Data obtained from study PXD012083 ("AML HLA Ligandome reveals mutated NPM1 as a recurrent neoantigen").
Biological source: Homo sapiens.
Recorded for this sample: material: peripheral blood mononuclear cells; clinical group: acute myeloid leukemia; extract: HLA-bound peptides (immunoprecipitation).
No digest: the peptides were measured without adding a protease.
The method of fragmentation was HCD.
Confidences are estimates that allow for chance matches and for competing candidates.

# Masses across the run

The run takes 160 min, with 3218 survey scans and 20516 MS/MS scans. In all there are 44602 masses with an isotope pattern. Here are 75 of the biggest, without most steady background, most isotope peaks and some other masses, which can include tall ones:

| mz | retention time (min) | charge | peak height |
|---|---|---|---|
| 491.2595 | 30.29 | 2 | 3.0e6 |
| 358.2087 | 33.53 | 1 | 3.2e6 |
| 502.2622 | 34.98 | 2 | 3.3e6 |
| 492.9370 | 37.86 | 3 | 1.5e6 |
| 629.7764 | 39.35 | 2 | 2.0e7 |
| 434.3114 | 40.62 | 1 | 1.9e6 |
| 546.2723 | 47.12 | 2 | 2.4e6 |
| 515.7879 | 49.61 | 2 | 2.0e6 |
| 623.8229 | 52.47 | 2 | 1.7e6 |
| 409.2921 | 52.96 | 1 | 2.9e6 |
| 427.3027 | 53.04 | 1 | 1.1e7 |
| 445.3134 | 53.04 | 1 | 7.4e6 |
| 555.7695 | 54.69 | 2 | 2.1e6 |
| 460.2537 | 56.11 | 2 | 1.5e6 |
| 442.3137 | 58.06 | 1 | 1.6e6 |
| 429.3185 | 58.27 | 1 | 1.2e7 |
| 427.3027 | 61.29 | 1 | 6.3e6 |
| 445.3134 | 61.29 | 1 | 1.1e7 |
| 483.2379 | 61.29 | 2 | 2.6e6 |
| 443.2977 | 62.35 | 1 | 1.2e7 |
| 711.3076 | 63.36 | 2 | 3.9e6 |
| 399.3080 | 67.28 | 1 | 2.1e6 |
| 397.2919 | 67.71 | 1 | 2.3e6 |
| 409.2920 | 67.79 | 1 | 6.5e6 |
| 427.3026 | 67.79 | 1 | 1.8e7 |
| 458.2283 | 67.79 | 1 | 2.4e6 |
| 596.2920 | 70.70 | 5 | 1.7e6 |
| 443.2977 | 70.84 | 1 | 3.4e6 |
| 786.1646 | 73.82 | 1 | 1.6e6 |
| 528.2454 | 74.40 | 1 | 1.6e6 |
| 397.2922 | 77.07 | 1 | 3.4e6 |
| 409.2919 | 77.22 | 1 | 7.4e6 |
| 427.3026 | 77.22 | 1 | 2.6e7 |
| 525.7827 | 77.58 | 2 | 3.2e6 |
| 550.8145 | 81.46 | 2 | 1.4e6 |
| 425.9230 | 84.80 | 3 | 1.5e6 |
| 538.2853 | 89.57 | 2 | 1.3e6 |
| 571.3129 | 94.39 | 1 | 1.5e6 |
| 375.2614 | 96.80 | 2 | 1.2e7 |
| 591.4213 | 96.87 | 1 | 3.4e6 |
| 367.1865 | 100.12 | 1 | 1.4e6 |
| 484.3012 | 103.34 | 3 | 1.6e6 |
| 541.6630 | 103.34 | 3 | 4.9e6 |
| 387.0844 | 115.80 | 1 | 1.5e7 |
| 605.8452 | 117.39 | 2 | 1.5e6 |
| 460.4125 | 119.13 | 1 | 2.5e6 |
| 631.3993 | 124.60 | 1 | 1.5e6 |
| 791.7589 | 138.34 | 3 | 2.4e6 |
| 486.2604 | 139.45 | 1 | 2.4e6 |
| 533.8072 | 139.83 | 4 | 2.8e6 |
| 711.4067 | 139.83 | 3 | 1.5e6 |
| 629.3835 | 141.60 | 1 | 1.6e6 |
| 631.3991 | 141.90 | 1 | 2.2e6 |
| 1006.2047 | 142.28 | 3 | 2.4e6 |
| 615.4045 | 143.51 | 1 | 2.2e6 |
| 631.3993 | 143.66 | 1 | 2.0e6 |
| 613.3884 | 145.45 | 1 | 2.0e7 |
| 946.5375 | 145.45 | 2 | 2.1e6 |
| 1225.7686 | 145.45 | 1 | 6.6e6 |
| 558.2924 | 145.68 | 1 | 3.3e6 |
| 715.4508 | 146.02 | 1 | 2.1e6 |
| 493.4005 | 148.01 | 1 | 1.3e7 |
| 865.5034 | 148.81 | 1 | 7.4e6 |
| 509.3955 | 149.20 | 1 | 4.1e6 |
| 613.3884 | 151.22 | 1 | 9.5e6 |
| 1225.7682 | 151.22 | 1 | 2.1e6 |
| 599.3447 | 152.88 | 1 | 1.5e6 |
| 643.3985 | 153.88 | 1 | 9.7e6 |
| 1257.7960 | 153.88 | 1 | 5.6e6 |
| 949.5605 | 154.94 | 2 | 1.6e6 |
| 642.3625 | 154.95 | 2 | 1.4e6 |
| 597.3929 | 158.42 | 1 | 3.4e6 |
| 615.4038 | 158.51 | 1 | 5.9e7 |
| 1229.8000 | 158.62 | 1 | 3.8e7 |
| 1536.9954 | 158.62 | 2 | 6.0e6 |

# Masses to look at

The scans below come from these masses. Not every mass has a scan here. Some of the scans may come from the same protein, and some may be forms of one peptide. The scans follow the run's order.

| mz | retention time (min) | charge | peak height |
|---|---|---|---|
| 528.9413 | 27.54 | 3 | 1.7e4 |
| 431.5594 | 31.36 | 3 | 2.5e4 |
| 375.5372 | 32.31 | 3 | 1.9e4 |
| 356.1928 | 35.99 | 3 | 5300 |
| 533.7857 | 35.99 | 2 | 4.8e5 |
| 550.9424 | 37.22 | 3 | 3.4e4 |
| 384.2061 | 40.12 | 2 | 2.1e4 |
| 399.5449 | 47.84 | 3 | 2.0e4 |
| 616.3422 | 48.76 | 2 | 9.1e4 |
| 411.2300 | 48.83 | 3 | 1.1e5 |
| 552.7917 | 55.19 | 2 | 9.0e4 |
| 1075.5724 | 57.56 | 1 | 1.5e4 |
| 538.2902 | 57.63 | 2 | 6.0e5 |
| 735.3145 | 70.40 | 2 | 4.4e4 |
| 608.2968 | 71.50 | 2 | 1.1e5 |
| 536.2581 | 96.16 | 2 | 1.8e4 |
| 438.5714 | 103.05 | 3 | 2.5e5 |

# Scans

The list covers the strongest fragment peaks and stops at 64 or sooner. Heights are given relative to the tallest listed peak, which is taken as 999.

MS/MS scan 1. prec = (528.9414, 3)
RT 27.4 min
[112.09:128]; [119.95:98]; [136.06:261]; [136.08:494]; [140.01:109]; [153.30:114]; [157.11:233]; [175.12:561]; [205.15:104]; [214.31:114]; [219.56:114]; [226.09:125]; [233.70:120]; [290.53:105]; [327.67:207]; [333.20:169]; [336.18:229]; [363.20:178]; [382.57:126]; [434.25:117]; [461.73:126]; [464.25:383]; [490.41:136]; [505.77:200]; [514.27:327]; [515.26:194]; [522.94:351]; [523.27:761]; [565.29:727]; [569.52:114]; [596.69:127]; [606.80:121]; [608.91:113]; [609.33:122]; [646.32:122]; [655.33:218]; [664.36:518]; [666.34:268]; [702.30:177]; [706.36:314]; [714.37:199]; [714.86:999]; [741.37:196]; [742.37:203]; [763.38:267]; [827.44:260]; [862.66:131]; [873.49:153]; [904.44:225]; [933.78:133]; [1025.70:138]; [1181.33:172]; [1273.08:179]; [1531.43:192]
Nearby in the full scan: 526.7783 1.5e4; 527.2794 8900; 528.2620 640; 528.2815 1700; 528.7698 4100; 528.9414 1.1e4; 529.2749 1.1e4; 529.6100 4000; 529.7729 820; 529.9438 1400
Ion assignments:
* 112.09 = imm(R-NH3)
* 136.08 = imm(Y)
* 157.11 = y1-H2O
* 175.12 = y1
* 327.67 = b6-NH3++
* 336.18 = b6++
* 363.20 = y3
* 464.25 = y4
* 515.26 = b5
* 522.94 = p-H2O+++
* 523.27 = p-NH3+++
* 565.29 = y5
* 646.32 = b12-H2O++
* 655.33 = b12++
* 664.36 = y6
* 666.34 = y12++
* 706.36 = y13-NH3++
* 714.86 = y13++
* 741.37 = b7-NH3
* 827.44 = y7
* 904.44 = b8-NH3
Rank 1: RPSSSRSYVTTSTR (0.99)
From: Vimentin (VIM, P08670)

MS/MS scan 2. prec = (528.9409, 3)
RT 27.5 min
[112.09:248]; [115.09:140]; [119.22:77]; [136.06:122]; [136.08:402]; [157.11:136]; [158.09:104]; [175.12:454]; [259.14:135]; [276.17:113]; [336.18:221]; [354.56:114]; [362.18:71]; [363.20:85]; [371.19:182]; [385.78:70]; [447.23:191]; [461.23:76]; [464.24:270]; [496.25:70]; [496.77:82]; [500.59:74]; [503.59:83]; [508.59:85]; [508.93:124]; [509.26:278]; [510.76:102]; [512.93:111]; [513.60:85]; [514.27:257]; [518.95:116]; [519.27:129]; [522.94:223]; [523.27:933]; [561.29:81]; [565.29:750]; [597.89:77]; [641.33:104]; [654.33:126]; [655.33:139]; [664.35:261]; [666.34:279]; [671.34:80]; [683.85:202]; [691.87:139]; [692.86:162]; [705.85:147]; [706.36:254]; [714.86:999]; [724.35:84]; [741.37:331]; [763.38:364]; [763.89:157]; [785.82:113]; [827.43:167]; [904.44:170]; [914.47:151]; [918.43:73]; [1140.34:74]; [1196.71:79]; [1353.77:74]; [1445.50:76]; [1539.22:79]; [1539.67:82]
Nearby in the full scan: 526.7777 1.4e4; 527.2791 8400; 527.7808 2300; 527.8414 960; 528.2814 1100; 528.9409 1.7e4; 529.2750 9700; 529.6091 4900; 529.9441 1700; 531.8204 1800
Same precursor as scan 1 and at about the same time. The peaks in common include scan 1's y1, y3, y4, y5, y6, y7, y12++ and y13++.
Ion assignments:
* 112.09 = imm(R-NH3)
* 136.08 = imm(Y)
* 157.11 = y1-H2O
* 158.09 = y1-NH3
* 175.12 = y1
* 259.14 = y2-NH3
* 276.17 = y2
* 336.18 = b6++
* 363.20 = y3
* 371.19 = b7-NH3++
* 461.23 = b8++
* 464.24 = y4
* 510.76 = b9++
* 522.94 = p-H2O+++
* 523.27 = p-NH3+++
* 561.29 = b10++
* 565.29 = y5
* 654.33 = b6-NH3
* 655.33 = b12++
* 664.35 = y6
* 666.34 = y12++
* 705.85 = b13++
* 706.36 = y13-NH3++
* 714.86 = y13++
* 741.37 = b7-NH3
* 827.43 = y7
* 904.44 = b8-NH3
* 914.47 = y8
Rank 1: RPSSSRSYVTTSTR (0.99)
From: Vimentin (VIM, P08670)

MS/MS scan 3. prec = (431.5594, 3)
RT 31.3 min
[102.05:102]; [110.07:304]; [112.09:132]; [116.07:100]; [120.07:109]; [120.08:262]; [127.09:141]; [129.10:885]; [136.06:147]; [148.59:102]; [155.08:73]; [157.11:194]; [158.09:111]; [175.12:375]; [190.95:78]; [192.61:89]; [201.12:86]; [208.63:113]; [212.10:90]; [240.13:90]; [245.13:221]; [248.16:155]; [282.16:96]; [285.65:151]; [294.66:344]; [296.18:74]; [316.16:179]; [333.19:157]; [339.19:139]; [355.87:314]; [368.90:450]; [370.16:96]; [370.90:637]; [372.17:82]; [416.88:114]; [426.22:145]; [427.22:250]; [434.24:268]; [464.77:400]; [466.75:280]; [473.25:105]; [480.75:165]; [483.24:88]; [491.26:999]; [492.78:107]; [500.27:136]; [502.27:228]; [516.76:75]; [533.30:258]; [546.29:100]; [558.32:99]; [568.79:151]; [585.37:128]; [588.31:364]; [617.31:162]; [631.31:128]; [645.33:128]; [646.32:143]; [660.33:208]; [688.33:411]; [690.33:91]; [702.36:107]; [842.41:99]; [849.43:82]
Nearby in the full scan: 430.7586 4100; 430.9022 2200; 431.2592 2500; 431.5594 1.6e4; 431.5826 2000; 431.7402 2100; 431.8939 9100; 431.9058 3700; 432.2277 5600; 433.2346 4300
Ion assignments:
* 112.09 = imm(R-NH3)
* 120.08 = imm(F)
* 127.09 = int GP-CO
* 148.59 = b2-NH3++
* 155.08 = int GP
* 157.11 = b2++
* 158.09 = y1-NH3
* 175.12 = y1
* 212.10 = int GGP
* 245.13 = y2-NH3
* 285.65 = y6-H2O++
* 294.66 = y6++
* 296.18 = b2-NH3
* 316.16 = y3-NH3
* 333.19 = y3
* 427.22 = b3-NH3
* 434.24 = y4
* 473.25 = y5-H2O
* 480.75 = b9++
* 491.26 = y5
* 568.79 = y11++
* 588.31 = y6
* 631.31 = b5-NH3
* 645.33 = y7
* 688.33 = b6-NH3
* 702.36 = y8
* 842.41 = b8-NH3
* 849.43 = y9
Rank 1: RRMFGGPGTASR (0.99)
From: Vimentin (VIM, P08670)

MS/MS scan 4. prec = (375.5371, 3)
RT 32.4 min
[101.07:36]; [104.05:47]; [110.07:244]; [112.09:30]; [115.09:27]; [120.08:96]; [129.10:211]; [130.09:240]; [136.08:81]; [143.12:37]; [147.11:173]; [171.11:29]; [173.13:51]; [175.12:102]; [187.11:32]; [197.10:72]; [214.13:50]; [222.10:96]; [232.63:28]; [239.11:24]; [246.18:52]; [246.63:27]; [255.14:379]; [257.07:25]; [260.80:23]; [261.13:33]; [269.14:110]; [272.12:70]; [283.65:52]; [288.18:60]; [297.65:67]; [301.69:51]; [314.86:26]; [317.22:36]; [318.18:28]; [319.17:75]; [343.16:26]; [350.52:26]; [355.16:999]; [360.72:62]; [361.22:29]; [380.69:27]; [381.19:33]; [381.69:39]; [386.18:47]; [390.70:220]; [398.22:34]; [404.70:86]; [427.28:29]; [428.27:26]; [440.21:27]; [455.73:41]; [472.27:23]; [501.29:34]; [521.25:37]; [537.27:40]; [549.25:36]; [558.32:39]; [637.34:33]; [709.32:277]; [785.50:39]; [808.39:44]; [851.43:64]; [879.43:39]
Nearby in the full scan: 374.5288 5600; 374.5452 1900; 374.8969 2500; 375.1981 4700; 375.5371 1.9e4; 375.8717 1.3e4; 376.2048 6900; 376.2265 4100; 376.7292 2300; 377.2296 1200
Ion assignments:
* 110.07 = imm(H)
* 112.09 = imm(R-NH3)
* 129.10 = y1-H2O
* 130.09 = y1-NH3
* 143.12 = int VA-CO
* 147.11 = y1
* 171.11 = int VA
* 197.10 = b2-NH3
* 214.13 = b2
* 246.18 = y2
* 269.14 = b4++
* 272.12 = int GDV
* 297.65 = b5++
* 317.22 = y3
* 343.16 = int GDVA
* 355.16 = b6++
* 404.70 = b7++
* 440.21 = b8++
* 537.27 = b4
* 709.32 = b6
* 808.39 = b7
* 851.43 = a8
* 879.43 = b8
Rank 1: GRWHGDVAVK (0.99)
From: Serine/threonine-protein kinase A-Raf (ARAF, P10398)

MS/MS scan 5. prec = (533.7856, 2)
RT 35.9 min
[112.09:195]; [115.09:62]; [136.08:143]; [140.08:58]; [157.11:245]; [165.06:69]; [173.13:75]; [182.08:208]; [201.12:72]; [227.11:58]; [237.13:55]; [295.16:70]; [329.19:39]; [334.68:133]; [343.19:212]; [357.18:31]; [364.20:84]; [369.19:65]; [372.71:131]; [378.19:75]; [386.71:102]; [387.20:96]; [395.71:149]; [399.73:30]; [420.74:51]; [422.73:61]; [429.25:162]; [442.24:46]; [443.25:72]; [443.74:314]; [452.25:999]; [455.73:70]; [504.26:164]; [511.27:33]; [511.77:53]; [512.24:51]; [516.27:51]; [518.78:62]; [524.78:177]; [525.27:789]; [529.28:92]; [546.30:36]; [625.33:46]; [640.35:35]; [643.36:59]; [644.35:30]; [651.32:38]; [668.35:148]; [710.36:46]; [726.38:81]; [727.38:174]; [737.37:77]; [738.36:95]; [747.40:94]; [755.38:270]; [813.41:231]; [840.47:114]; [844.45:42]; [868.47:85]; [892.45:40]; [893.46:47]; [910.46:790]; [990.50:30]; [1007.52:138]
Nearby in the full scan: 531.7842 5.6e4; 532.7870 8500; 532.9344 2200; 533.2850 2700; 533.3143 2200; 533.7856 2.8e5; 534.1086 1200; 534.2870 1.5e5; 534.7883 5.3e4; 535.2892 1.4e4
Ion assignments:
* 112.09 = imm(R-NH3)
* 136.08 = imm(Y)
* 173.13 = int SL-CO
* 182.08 = y1
* 201.12 = int SL
* 237.13 = b2-NH3
* 295.16 = y2
* 334.68 = b6-NH3++
* 343.19 = b6++
* 378.19 = b7-NH3++
* 386.71 = b7++
* 442.24 = b4
* 443.25 = b8++
* 455.73 = y8++
* 511.27 = b5-H2O
* 512.24 = b5-NH3
* 524.78 = p-H2O++
* 525.27 = p-NH3++
* 529.28 = b5
* 625.33 = y5
* 668.35 = b6-NH3
* 726.38 = y6
* 755.38 = b7-NH3
* 813.41 = y7
* 868.47 = b8-NH3
* 892.45 = y8-H2O
* 910.46 = y8
Rank 1: RPSTSRSLY (0.99)
From: Vimentin (VIM, P08670)

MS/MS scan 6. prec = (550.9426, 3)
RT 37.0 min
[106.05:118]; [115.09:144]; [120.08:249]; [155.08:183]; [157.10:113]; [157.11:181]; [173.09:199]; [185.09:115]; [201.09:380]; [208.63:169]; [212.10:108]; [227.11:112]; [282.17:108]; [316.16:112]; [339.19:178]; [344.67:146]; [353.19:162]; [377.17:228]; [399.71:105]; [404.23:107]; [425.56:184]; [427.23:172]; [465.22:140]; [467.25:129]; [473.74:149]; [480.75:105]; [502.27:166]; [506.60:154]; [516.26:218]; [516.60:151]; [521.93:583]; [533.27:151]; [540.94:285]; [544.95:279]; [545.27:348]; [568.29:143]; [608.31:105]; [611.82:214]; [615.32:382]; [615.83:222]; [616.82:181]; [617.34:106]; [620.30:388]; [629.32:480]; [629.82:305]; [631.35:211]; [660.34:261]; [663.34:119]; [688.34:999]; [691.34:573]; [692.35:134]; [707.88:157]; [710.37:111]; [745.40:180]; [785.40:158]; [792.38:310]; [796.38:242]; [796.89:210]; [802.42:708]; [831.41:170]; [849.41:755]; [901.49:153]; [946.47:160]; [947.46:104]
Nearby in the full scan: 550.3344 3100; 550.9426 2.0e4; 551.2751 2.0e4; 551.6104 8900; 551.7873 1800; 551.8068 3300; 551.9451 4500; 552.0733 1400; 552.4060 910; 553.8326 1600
Against scan 3, this peptide measures about 358.15 Da heavier. The peaks in common include scan 3's b2++ and b9++. Shifted by that mass: scan 3's y1 to 533.27 (y5 here), y3 to 691.34 (y7 here), y4 to 792.38 (y8 here), y5 to 849.41 (y9 here), y6 to 946.47 (y10 here).
Ion assignments:
* 106.05 = y1
* 120.08 = imm(F)
* 155.08 = int GP
* 157.10 = int PS-CO
* 157.11 = b2++
* 173.09 = int TA
* 185.09 = int PS
* 212.10 = int GGP
* 316.16 = b5-NH3++
* 344.67 = b6-NH3++
* 353.19 = b6++
* 377.17 = y4
* 427.23 = b3-NH3
* 465.22 = y10-NH3++
* 473.74 = y10++
* 480.75 = b9++
* 516.26 = b10++
* 533.27 = y5
* 544.95 = p-H2O+++
* 545.27 = p-NH3+++
* 620.30 = y6
* 629.32 = b12-NH3++
* 688.34 = b6-NH3
* 691.34 = y7
* 785.40 = b7-NH3
* 792.38 = y8
* 802.42 = b7
* 831.41 = y9-H2O
* 849.41 = y9
* 946.47 = y10
Rank 1: RRMFGGPGTASRPSSS (0.99)
From: Vimentin (VIM, P08670)

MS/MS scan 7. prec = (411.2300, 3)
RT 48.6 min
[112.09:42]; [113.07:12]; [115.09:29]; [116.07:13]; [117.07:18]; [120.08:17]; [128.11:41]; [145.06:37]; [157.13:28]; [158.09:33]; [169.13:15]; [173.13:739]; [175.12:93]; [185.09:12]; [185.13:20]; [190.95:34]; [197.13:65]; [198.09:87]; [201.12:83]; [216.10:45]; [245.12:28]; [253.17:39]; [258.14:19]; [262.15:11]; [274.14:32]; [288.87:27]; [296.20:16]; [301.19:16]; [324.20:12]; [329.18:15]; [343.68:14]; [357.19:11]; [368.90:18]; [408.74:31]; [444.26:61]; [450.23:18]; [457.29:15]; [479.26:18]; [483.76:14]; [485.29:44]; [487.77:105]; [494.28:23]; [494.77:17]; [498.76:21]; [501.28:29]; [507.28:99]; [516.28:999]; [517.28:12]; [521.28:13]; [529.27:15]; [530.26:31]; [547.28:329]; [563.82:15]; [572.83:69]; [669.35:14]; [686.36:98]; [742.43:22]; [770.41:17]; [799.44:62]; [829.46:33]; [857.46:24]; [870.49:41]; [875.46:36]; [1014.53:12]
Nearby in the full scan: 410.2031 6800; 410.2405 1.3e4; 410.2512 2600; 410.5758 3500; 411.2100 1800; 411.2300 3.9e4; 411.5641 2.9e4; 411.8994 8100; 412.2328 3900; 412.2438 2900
Ion assignments:
* 112.09 = imm(R-NH3)
* 117.07 = int GS-CO
* 145.06 = int GS
* 157.13 = int AL-CO
* 158.09 = y1-NH3
* 173.13 = a2
* 175.12 = y1
* 185.09 = int PS
* 185.13 = int AL
* 198.09 = int GSA-H2O
* 201.12 = b2
* 216.10 = int GSA
* 245.12 = y2-NH3
* 258.14 = b3
* 262.15 = y2
* 274.14 = y5++
* 329.18 = int LGSA
* 343.68 = y6-NH3++
* 408.74 = y7++
* 444.26 = y8++
* 450.23 = y4
* 479.26 = y9-NH3++
* 487.77 = y9++
* 507.28 = y10-H2O++
* 516.28 = y10++
* 529.27 = y5-H2O
* 530.26 = y5-NH3
* 547.28 = y5
* 563.82 = y11-H2O++
* 572.83 = y11++
* 686.36 = y6-NH3
* 799.44 = y7-NH3
* 870.49 = y8-NH3
* 1014.53 = y10-NH3
Rank 1: SLGSALRPSTSR (0.99)
From: Vimentin (VIM, P08670)

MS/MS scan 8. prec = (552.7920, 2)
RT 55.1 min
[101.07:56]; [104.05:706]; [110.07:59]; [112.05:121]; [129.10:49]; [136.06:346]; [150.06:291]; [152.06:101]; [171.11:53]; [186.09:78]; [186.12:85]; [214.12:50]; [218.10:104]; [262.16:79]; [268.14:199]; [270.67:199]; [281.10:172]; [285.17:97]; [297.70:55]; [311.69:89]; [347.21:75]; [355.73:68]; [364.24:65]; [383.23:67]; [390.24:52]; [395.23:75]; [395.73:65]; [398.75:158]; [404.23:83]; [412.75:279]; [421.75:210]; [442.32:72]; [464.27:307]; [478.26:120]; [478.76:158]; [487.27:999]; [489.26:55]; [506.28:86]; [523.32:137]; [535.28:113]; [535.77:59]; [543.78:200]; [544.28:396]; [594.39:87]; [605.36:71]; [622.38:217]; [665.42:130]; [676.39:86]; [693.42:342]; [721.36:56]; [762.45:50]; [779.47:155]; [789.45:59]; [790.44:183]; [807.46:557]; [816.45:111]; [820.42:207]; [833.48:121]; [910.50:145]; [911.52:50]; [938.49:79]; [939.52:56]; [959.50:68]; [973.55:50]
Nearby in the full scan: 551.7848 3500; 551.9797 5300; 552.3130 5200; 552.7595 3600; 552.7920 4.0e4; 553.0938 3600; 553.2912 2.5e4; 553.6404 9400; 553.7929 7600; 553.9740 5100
Ion assignments:
* 101.07 = a1
* 104.05 = imm(M)
* 150.06 = y1
* 171.11 = int VA
* 186.09 = int AN
* 262.16 = b4-NH3++
* 268.14 = b2-NH3
* 270.67 = b4++
* 281.10 = y2
* 285.17 = b2
* 311.69 = b5-NH3++
* 347.21 = b6-NH3++
* 355.73 = b6++
* 404.23 = b7-NH3++
* 412.75 = b7++
* 478.26 = b8++
* 523.32 = b4-NH3
* 543.78 = p-H2O++
* 544.28 = p-NH3++
* 622.38 = b5-NH3
* 693.42 = b6-NH3
* 721.36 = y6
* 807.46 = b7-NH3
* 820.42 = y7
* 938.49 = b8-NH3
* 959.50 = y8-NH3
Rank 1: QRVRVANMM (0.99)
From: Phospholipase B-like 1 (PLBD1, Q6P4A8)

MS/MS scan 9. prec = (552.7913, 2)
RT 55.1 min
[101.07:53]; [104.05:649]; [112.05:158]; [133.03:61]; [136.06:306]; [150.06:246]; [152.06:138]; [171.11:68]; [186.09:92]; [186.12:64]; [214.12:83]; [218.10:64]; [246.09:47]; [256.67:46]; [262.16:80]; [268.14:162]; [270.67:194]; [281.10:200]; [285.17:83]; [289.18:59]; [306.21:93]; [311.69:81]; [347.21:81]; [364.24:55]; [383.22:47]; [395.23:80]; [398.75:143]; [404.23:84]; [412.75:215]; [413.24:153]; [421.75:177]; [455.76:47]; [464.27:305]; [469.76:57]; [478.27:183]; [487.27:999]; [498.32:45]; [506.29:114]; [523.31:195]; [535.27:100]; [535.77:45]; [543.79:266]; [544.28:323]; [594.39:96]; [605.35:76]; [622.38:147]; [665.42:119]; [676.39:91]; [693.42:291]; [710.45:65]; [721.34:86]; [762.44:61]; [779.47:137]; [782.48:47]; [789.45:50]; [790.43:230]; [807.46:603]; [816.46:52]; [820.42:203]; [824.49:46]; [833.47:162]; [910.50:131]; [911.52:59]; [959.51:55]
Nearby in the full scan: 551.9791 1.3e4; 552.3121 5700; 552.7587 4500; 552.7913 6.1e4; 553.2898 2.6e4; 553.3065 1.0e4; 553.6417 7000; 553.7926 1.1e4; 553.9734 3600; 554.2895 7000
The same precursor as scan 8 and at about the same time. The peaks in common include that scan's b2, b4++, b7++, b8++, y1, y2, y6 and y7.
Ion assignments:
* 101.07 = a1
* 104.05 = imm(M)
* 150.06 = y1
* 171.11 = int VA
* 186.09 = int AN
* 218.10 = int NM-CO
* 246.09 = int NM
* 262.16 = b4-NH3++
* 268.14 = b2-NH3
* 270.67 = b4++
* 281.10 = y2
* 285.17 = b2
* 311.69 = b5-NH3++
* 347.21 = b6-NH3++
* 404.23 = b7-NH3++
* 412.75 = b7++
* 469.76 = b8-NH3++
* 478.27 = b8++
* 523.31 = b4-NH3
* 543.79 = p-H2O++
* 544.28 = p-NH3++
* 622.38 = b5-NH3
* 693.42 = b6-NH3
* 710.45 = b6
* 721.34 = y6
* 807.46 = b7-NH3
* 820.42 = y7
* 824.49 = b7
Rank 1: QRVRVANMM (0.99)
From: Phospholipase B-like 1 (PLBD1, Q6P4A8)

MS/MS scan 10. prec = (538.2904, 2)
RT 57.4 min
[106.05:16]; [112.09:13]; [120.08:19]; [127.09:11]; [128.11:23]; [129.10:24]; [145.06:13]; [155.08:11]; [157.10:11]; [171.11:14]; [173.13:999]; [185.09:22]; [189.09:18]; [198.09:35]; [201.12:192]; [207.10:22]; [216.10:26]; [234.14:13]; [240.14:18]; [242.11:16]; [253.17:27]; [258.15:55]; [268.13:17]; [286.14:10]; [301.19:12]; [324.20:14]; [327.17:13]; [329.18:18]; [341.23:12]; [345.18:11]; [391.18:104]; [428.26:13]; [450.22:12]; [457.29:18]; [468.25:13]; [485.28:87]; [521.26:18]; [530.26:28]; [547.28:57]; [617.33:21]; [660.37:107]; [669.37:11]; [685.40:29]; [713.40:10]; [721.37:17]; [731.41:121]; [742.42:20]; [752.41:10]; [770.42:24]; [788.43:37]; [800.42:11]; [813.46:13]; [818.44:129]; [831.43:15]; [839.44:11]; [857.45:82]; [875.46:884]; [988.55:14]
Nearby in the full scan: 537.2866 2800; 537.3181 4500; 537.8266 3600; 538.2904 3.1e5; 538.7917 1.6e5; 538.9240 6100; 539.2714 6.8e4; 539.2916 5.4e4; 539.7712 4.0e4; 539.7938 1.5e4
Relative to scan 7, the neutral mass is about 156.10 Da lighter. Shared peaks include scan 7's b2 and b3. Moved by the same mass: that scan's y2 to 106.05 (y1 here), y5 to 391.18 (y4 here).
Ion assignments:
* 106.05 = y1
* 112.09 = imm(R-NH3)
* 145.06 = int GS
* 157.10 = int PS-CO
* 171.11 = int LG
* 173.13 = a2
* 185.09 = int PS
* 189.09 = y2-H2O
* 198.09 = int GSA-H2O
* 201.12 = b2
* 207.10 = y2
* 216.10 = int GSA
* 240.14 = b3-H2O
* 258.15 = b3
* 268.13 = int PST-H2O
* 286.14 = int PST
* 327.17 = b4-H2O
* 329.18 = int LGSA
* 341.23 = int ALR
* 345.18 = b4
* 391.18 = y4
* 428.26 = int SALR
* 530.26 = y5-NH3
* 547.28 = y5
* 660.37 = y6
* 685.40 = b7
* 713.40 = y7-H2O
* 731.41 = y7
* 800.42 = y8-H2O
* 818.44 = y8
* 857.45 = y9-H2O
* 875.46 = y9
* 988.55 = y10
Rank 1: SLGSALRPSTS (0.99)
From: Vimentin (VIM, P08670)

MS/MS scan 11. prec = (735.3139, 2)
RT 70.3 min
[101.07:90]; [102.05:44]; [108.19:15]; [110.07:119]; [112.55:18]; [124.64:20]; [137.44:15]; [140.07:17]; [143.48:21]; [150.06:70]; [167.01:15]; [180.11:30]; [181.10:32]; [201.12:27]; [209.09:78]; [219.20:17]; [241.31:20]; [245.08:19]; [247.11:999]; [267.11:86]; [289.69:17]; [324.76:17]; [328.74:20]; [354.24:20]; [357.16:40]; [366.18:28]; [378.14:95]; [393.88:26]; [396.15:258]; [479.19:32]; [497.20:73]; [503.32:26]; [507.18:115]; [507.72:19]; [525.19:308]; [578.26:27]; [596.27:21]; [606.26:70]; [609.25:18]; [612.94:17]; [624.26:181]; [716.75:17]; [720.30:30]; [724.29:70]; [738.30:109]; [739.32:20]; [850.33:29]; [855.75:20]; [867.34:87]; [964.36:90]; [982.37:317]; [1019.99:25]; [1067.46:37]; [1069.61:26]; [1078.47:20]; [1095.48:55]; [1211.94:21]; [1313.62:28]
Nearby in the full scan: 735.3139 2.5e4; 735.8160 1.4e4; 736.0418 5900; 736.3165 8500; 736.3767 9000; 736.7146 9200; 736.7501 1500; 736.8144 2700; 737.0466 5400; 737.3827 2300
Ion assignments:
* 101.07 = imm(Q)
* 102.05 = a1
* 110.07 = imm(H)
* 150.06 = y1
* 245.08 = int ED
* 247.11 = y2
* 267.11 = int EH
* 357.16 = y3-H2O
* 366.18 = int HEV
* 378.14 = b3-H2O
* 396.15 = b3
* 507.18 = b4-H2O
* 525.19 = b4
* 606.26 = b5-H2O
* 624.26 = b5
* 720.30 = b6-H2O
* 738.30 = b6
* 850.33 = b7-NH3
* 867.34 = b7
* 964.36 = b8-H2O
* 982.37 = b8
Rank 1: EEHEVNEDIQPM (0.99)
From: G-rich sequence factor 1 (GRSF1, Q12849)

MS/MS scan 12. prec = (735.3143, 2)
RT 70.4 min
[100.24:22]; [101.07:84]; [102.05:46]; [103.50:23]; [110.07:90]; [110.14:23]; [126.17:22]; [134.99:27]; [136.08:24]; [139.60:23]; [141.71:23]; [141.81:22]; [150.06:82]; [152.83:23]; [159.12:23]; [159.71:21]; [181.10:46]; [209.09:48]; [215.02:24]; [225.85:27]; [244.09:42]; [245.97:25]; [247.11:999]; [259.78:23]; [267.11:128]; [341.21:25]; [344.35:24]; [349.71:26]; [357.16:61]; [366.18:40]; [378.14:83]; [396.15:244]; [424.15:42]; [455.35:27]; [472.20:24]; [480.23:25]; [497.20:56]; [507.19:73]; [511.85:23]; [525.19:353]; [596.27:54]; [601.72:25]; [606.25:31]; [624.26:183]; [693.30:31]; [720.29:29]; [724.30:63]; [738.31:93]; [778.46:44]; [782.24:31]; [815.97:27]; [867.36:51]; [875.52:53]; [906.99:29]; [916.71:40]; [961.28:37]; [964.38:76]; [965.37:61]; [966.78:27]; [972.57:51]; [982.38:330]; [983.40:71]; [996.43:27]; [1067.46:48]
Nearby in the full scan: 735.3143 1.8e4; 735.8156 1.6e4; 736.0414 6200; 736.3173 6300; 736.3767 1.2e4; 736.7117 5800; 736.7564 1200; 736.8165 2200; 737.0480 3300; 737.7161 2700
Same precursor as scan 11 and at about the same time. Shared peaks include scan 11's b3, b4, b5, b6, b7, b8, y1 and y2.
Ion assignments:
* 101.07 = imm(Q)
* 102.05 = a1
* 110.07 = imm(H)
* 150.06 = y1
* 244.09 = int NE
* 247.11 = y2
* 267.11 = int EH
* 357.16 = y3-H2O
* 366.18 = int HEV
* 378.14 = b3-H2O
* 396.15 = b3
* 497.20 = a4
* 507.19 = b4-H2O
* 525.19 = b4
* 606.25 = b5-H2O
* 624.26 = b5
* 738.31 = b6
* 867.36 = b7
* 982.38 = b8
Rank 1: EEHEVNEDIQPM (0.99)
From: G-rich sequence factor 1 (GRSF1, Q12849)

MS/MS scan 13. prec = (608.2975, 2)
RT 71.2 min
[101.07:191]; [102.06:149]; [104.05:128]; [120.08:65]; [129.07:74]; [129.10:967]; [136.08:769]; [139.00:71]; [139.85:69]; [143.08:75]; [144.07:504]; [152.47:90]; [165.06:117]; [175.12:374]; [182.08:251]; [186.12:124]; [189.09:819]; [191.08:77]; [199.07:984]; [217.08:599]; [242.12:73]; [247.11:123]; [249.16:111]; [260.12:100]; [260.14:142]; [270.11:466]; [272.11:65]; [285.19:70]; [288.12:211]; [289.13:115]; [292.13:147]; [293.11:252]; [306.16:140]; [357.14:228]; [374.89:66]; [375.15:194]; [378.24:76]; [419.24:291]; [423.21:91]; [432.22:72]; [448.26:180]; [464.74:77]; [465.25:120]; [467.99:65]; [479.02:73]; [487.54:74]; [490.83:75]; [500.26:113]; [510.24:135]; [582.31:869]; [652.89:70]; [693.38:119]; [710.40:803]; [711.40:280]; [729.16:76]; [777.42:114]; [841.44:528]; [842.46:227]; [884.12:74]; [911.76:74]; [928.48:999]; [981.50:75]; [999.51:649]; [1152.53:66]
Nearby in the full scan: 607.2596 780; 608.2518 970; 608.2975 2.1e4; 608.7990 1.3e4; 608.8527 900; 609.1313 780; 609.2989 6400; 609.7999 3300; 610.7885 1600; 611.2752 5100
Ion assignments:
* 104.05 = imm(M)
* 136.08 = imm(Y)
* 175.12 = y1
* 189.09 = a2
* 199.07 = b2-H2O
* 217.08 = b2
* 260.12 = a3
* 260.14 = int MK
* 270.11 = b3-H2O
* 288.12 = b3
* 289.13 = y2-NH3
* 306.16 = y2
* 357.14 = b4-H2O
* 375.15 = b4
* 419.24 = y3
* 423.21 = int MKY
* 464.74 = y7++
* 500.26 = y8++
* 510.24 = int SMKY
* 582.31 = y4
* 693.38 = y5-NH3
* 710.40 = y5
* 841.44 = y6
* 928.48 = y7
* 981.50 = y8-H2O
* 999.51 = y8
Rank 1: DTASMKYIMR (0.99)
From: Phospholipase B-like 1 (PLBD1, Q6P4A8)

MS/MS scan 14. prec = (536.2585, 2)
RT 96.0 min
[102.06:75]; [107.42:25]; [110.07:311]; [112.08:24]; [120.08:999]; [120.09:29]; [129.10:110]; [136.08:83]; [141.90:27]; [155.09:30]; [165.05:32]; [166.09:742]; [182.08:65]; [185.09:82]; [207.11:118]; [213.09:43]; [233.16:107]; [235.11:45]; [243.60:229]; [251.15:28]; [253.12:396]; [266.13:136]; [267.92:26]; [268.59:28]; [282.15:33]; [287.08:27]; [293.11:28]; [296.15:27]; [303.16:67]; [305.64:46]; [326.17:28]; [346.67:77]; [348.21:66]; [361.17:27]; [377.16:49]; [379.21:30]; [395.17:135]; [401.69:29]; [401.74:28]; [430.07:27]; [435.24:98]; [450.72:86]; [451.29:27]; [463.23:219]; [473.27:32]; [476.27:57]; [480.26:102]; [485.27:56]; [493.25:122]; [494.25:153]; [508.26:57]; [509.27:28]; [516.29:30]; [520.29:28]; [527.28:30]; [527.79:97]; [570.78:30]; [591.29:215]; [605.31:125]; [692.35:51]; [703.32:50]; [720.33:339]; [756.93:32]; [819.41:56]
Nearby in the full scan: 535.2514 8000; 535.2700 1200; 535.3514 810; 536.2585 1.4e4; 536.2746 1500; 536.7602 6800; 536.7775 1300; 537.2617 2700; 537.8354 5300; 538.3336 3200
Ion assignments:
* 102.06 = imm(E)
* 110.07 = imm(H)
* 120.08 = imm(F)
* 166.09 = y1
* 185.09 = a2
* 213.09 = b2
* 235.11 = y2-H2O
* 251.15 = int LH
* 253.12 = y2
* 266.13 = int HQ
* 296.15 = b5++
* 326.17 = b3
* 348.21 = int PLH
* 377.16 = int HQE-H2O
* 379.21 = int LHQ
* 395.17 = int HQE
* 401.69 = b7-NH3++
* 435.24 = a4
* 463.23 = b4
* 476.27 = int PLHQ
* 508.26 = int LHQE
* 591.29 = b5
* 605.31 = int PLHQE
* 703.32 = b6-NH3
* 720.33 = b6
* 819.41 = b7
Rank 1: DPLHQEVSF (0.99)
From: E3 ubiquitin-protein ligase RNF38 (RNF38, Q9H0F5)

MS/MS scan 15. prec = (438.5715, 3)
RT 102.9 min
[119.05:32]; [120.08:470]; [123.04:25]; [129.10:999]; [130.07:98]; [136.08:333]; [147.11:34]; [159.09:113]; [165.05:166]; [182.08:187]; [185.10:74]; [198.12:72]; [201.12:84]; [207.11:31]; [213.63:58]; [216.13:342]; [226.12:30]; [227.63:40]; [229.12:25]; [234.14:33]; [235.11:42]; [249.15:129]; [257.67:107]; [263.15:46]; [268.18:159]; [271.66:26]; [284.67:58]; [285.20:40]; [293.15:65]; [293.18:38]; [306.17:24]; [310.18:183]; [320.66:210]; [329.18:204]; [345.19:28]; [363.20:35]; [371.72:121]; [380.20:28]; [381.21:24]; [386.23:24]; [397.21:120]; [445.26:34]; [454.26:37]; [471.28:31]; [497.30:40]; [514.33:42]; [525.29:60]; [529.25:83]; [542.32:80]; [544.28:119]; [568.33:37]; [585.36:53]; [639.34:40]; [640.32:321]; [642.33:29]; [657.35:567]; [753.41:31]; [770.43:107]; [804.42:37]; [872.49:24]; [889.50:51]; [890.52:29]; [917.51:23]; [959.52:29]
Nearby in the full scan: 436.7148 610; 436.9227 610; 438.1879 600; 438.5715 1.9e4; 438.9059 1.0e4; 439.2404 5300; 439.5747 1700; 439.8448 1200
Ion assignments:
* 120.08 = imm(F)
* 136.08 = imm(Y)
* 159.09 = imm(W)
* 182.08 = y1
* 198.12 = int SK-H2O
* 201.12 = int DI-CO
* 207.11 = int FS-CO
* 216.13 = int SK
* 227.63 = b3-NH3++
* 229.12 = int DI
* 235.11 = int FS
* 263.15 = b4-NH3++
* 268.18 = b2-NH3
* 271.66 = b4++
* 285.20 = b2
* 293.15 = y2-NH3
* 310.18 = y2
* 320.66 = b5-NH3++
* 329.18 = b5++
* 345.19 = int FSK-H2O
* 363.20 = int FSK
* 397.21 = y3
* 454.26 = b3-NH3
* 471.28 = b3
* 514.33 = a4
* 525.29 = b4-NH3
* 529.25 = int RWAD
* 542.32 = b4
* 544.28 = y4
* 639.34 = b5-H2O
* 640.32 = b5-NH3
* 657.35 = b5
* 753.41 = b6-NH3
* 770.43 = b6
Rank 1: KRWADIFSKY (0.99)
From: Phospholipase B-like 1 (PLBD1, Q6P4A8)

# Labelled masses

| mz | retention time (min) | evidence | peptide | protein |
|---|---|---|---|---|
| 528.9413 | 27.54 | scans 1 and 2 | RPSSSRSYVTTSTR | VIM |
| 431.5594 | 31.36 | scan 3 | RRMFGGPGTASR | VIM |
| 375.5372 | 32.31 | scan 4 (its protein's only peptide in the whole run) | GRWHGDVAVK | ARAF (rests on one peptide) |
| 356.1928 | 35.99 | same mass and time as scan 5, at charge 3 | RPSTSRSLY | VIM |
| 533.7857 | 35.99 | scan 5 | RPSTSRSLY | VIM |
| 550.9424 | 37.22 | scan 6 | RRMFGGPGTASRPSSS | VIM |
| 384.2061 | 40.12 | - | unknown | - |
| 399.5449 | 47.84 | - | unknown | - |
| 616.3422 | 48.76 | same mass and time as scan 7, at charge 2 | SLGSALRPSTSR | VIM |
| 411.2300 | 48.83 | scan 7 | SLGSALRPSTSR | VIM |
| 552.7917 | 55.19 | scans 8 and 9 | QRVRVANMM | PLBD1 |
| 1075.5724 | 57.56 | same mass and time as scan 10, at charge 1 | SLGSALRPSTS | VIM |
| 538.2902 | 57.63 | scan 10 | SLGSALRPSTS | VIM |
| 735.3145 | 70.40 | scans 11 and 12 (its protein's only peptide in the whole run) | EEHEVNEDIQPM | GRSF1 (rests on one peptide) |
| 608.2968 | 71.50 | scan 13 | DTASMKYIMR | PLBD1 |
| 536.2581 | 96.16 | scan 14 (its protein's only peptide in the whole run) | DPLHQEVSF | RNF38 (rests on one peptide) |
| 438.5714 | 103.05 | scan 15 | KRWADIFSKY | PLBD1 |

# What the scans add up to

- Scans 1, 2, 3, 5, 6, 7 and 10: 6 peptides of Vimentin (VIM, P08670). These scans cover residues 12-36 and 39-53 of its 466 residues.
- Scans 8, 9, 13 and 15: 3 peptides of Phospholipase B-like 1 (PLBD1, Q6P4A8). These scans cover residues 324-332, 337-346 and 446-455 of its 553 residues.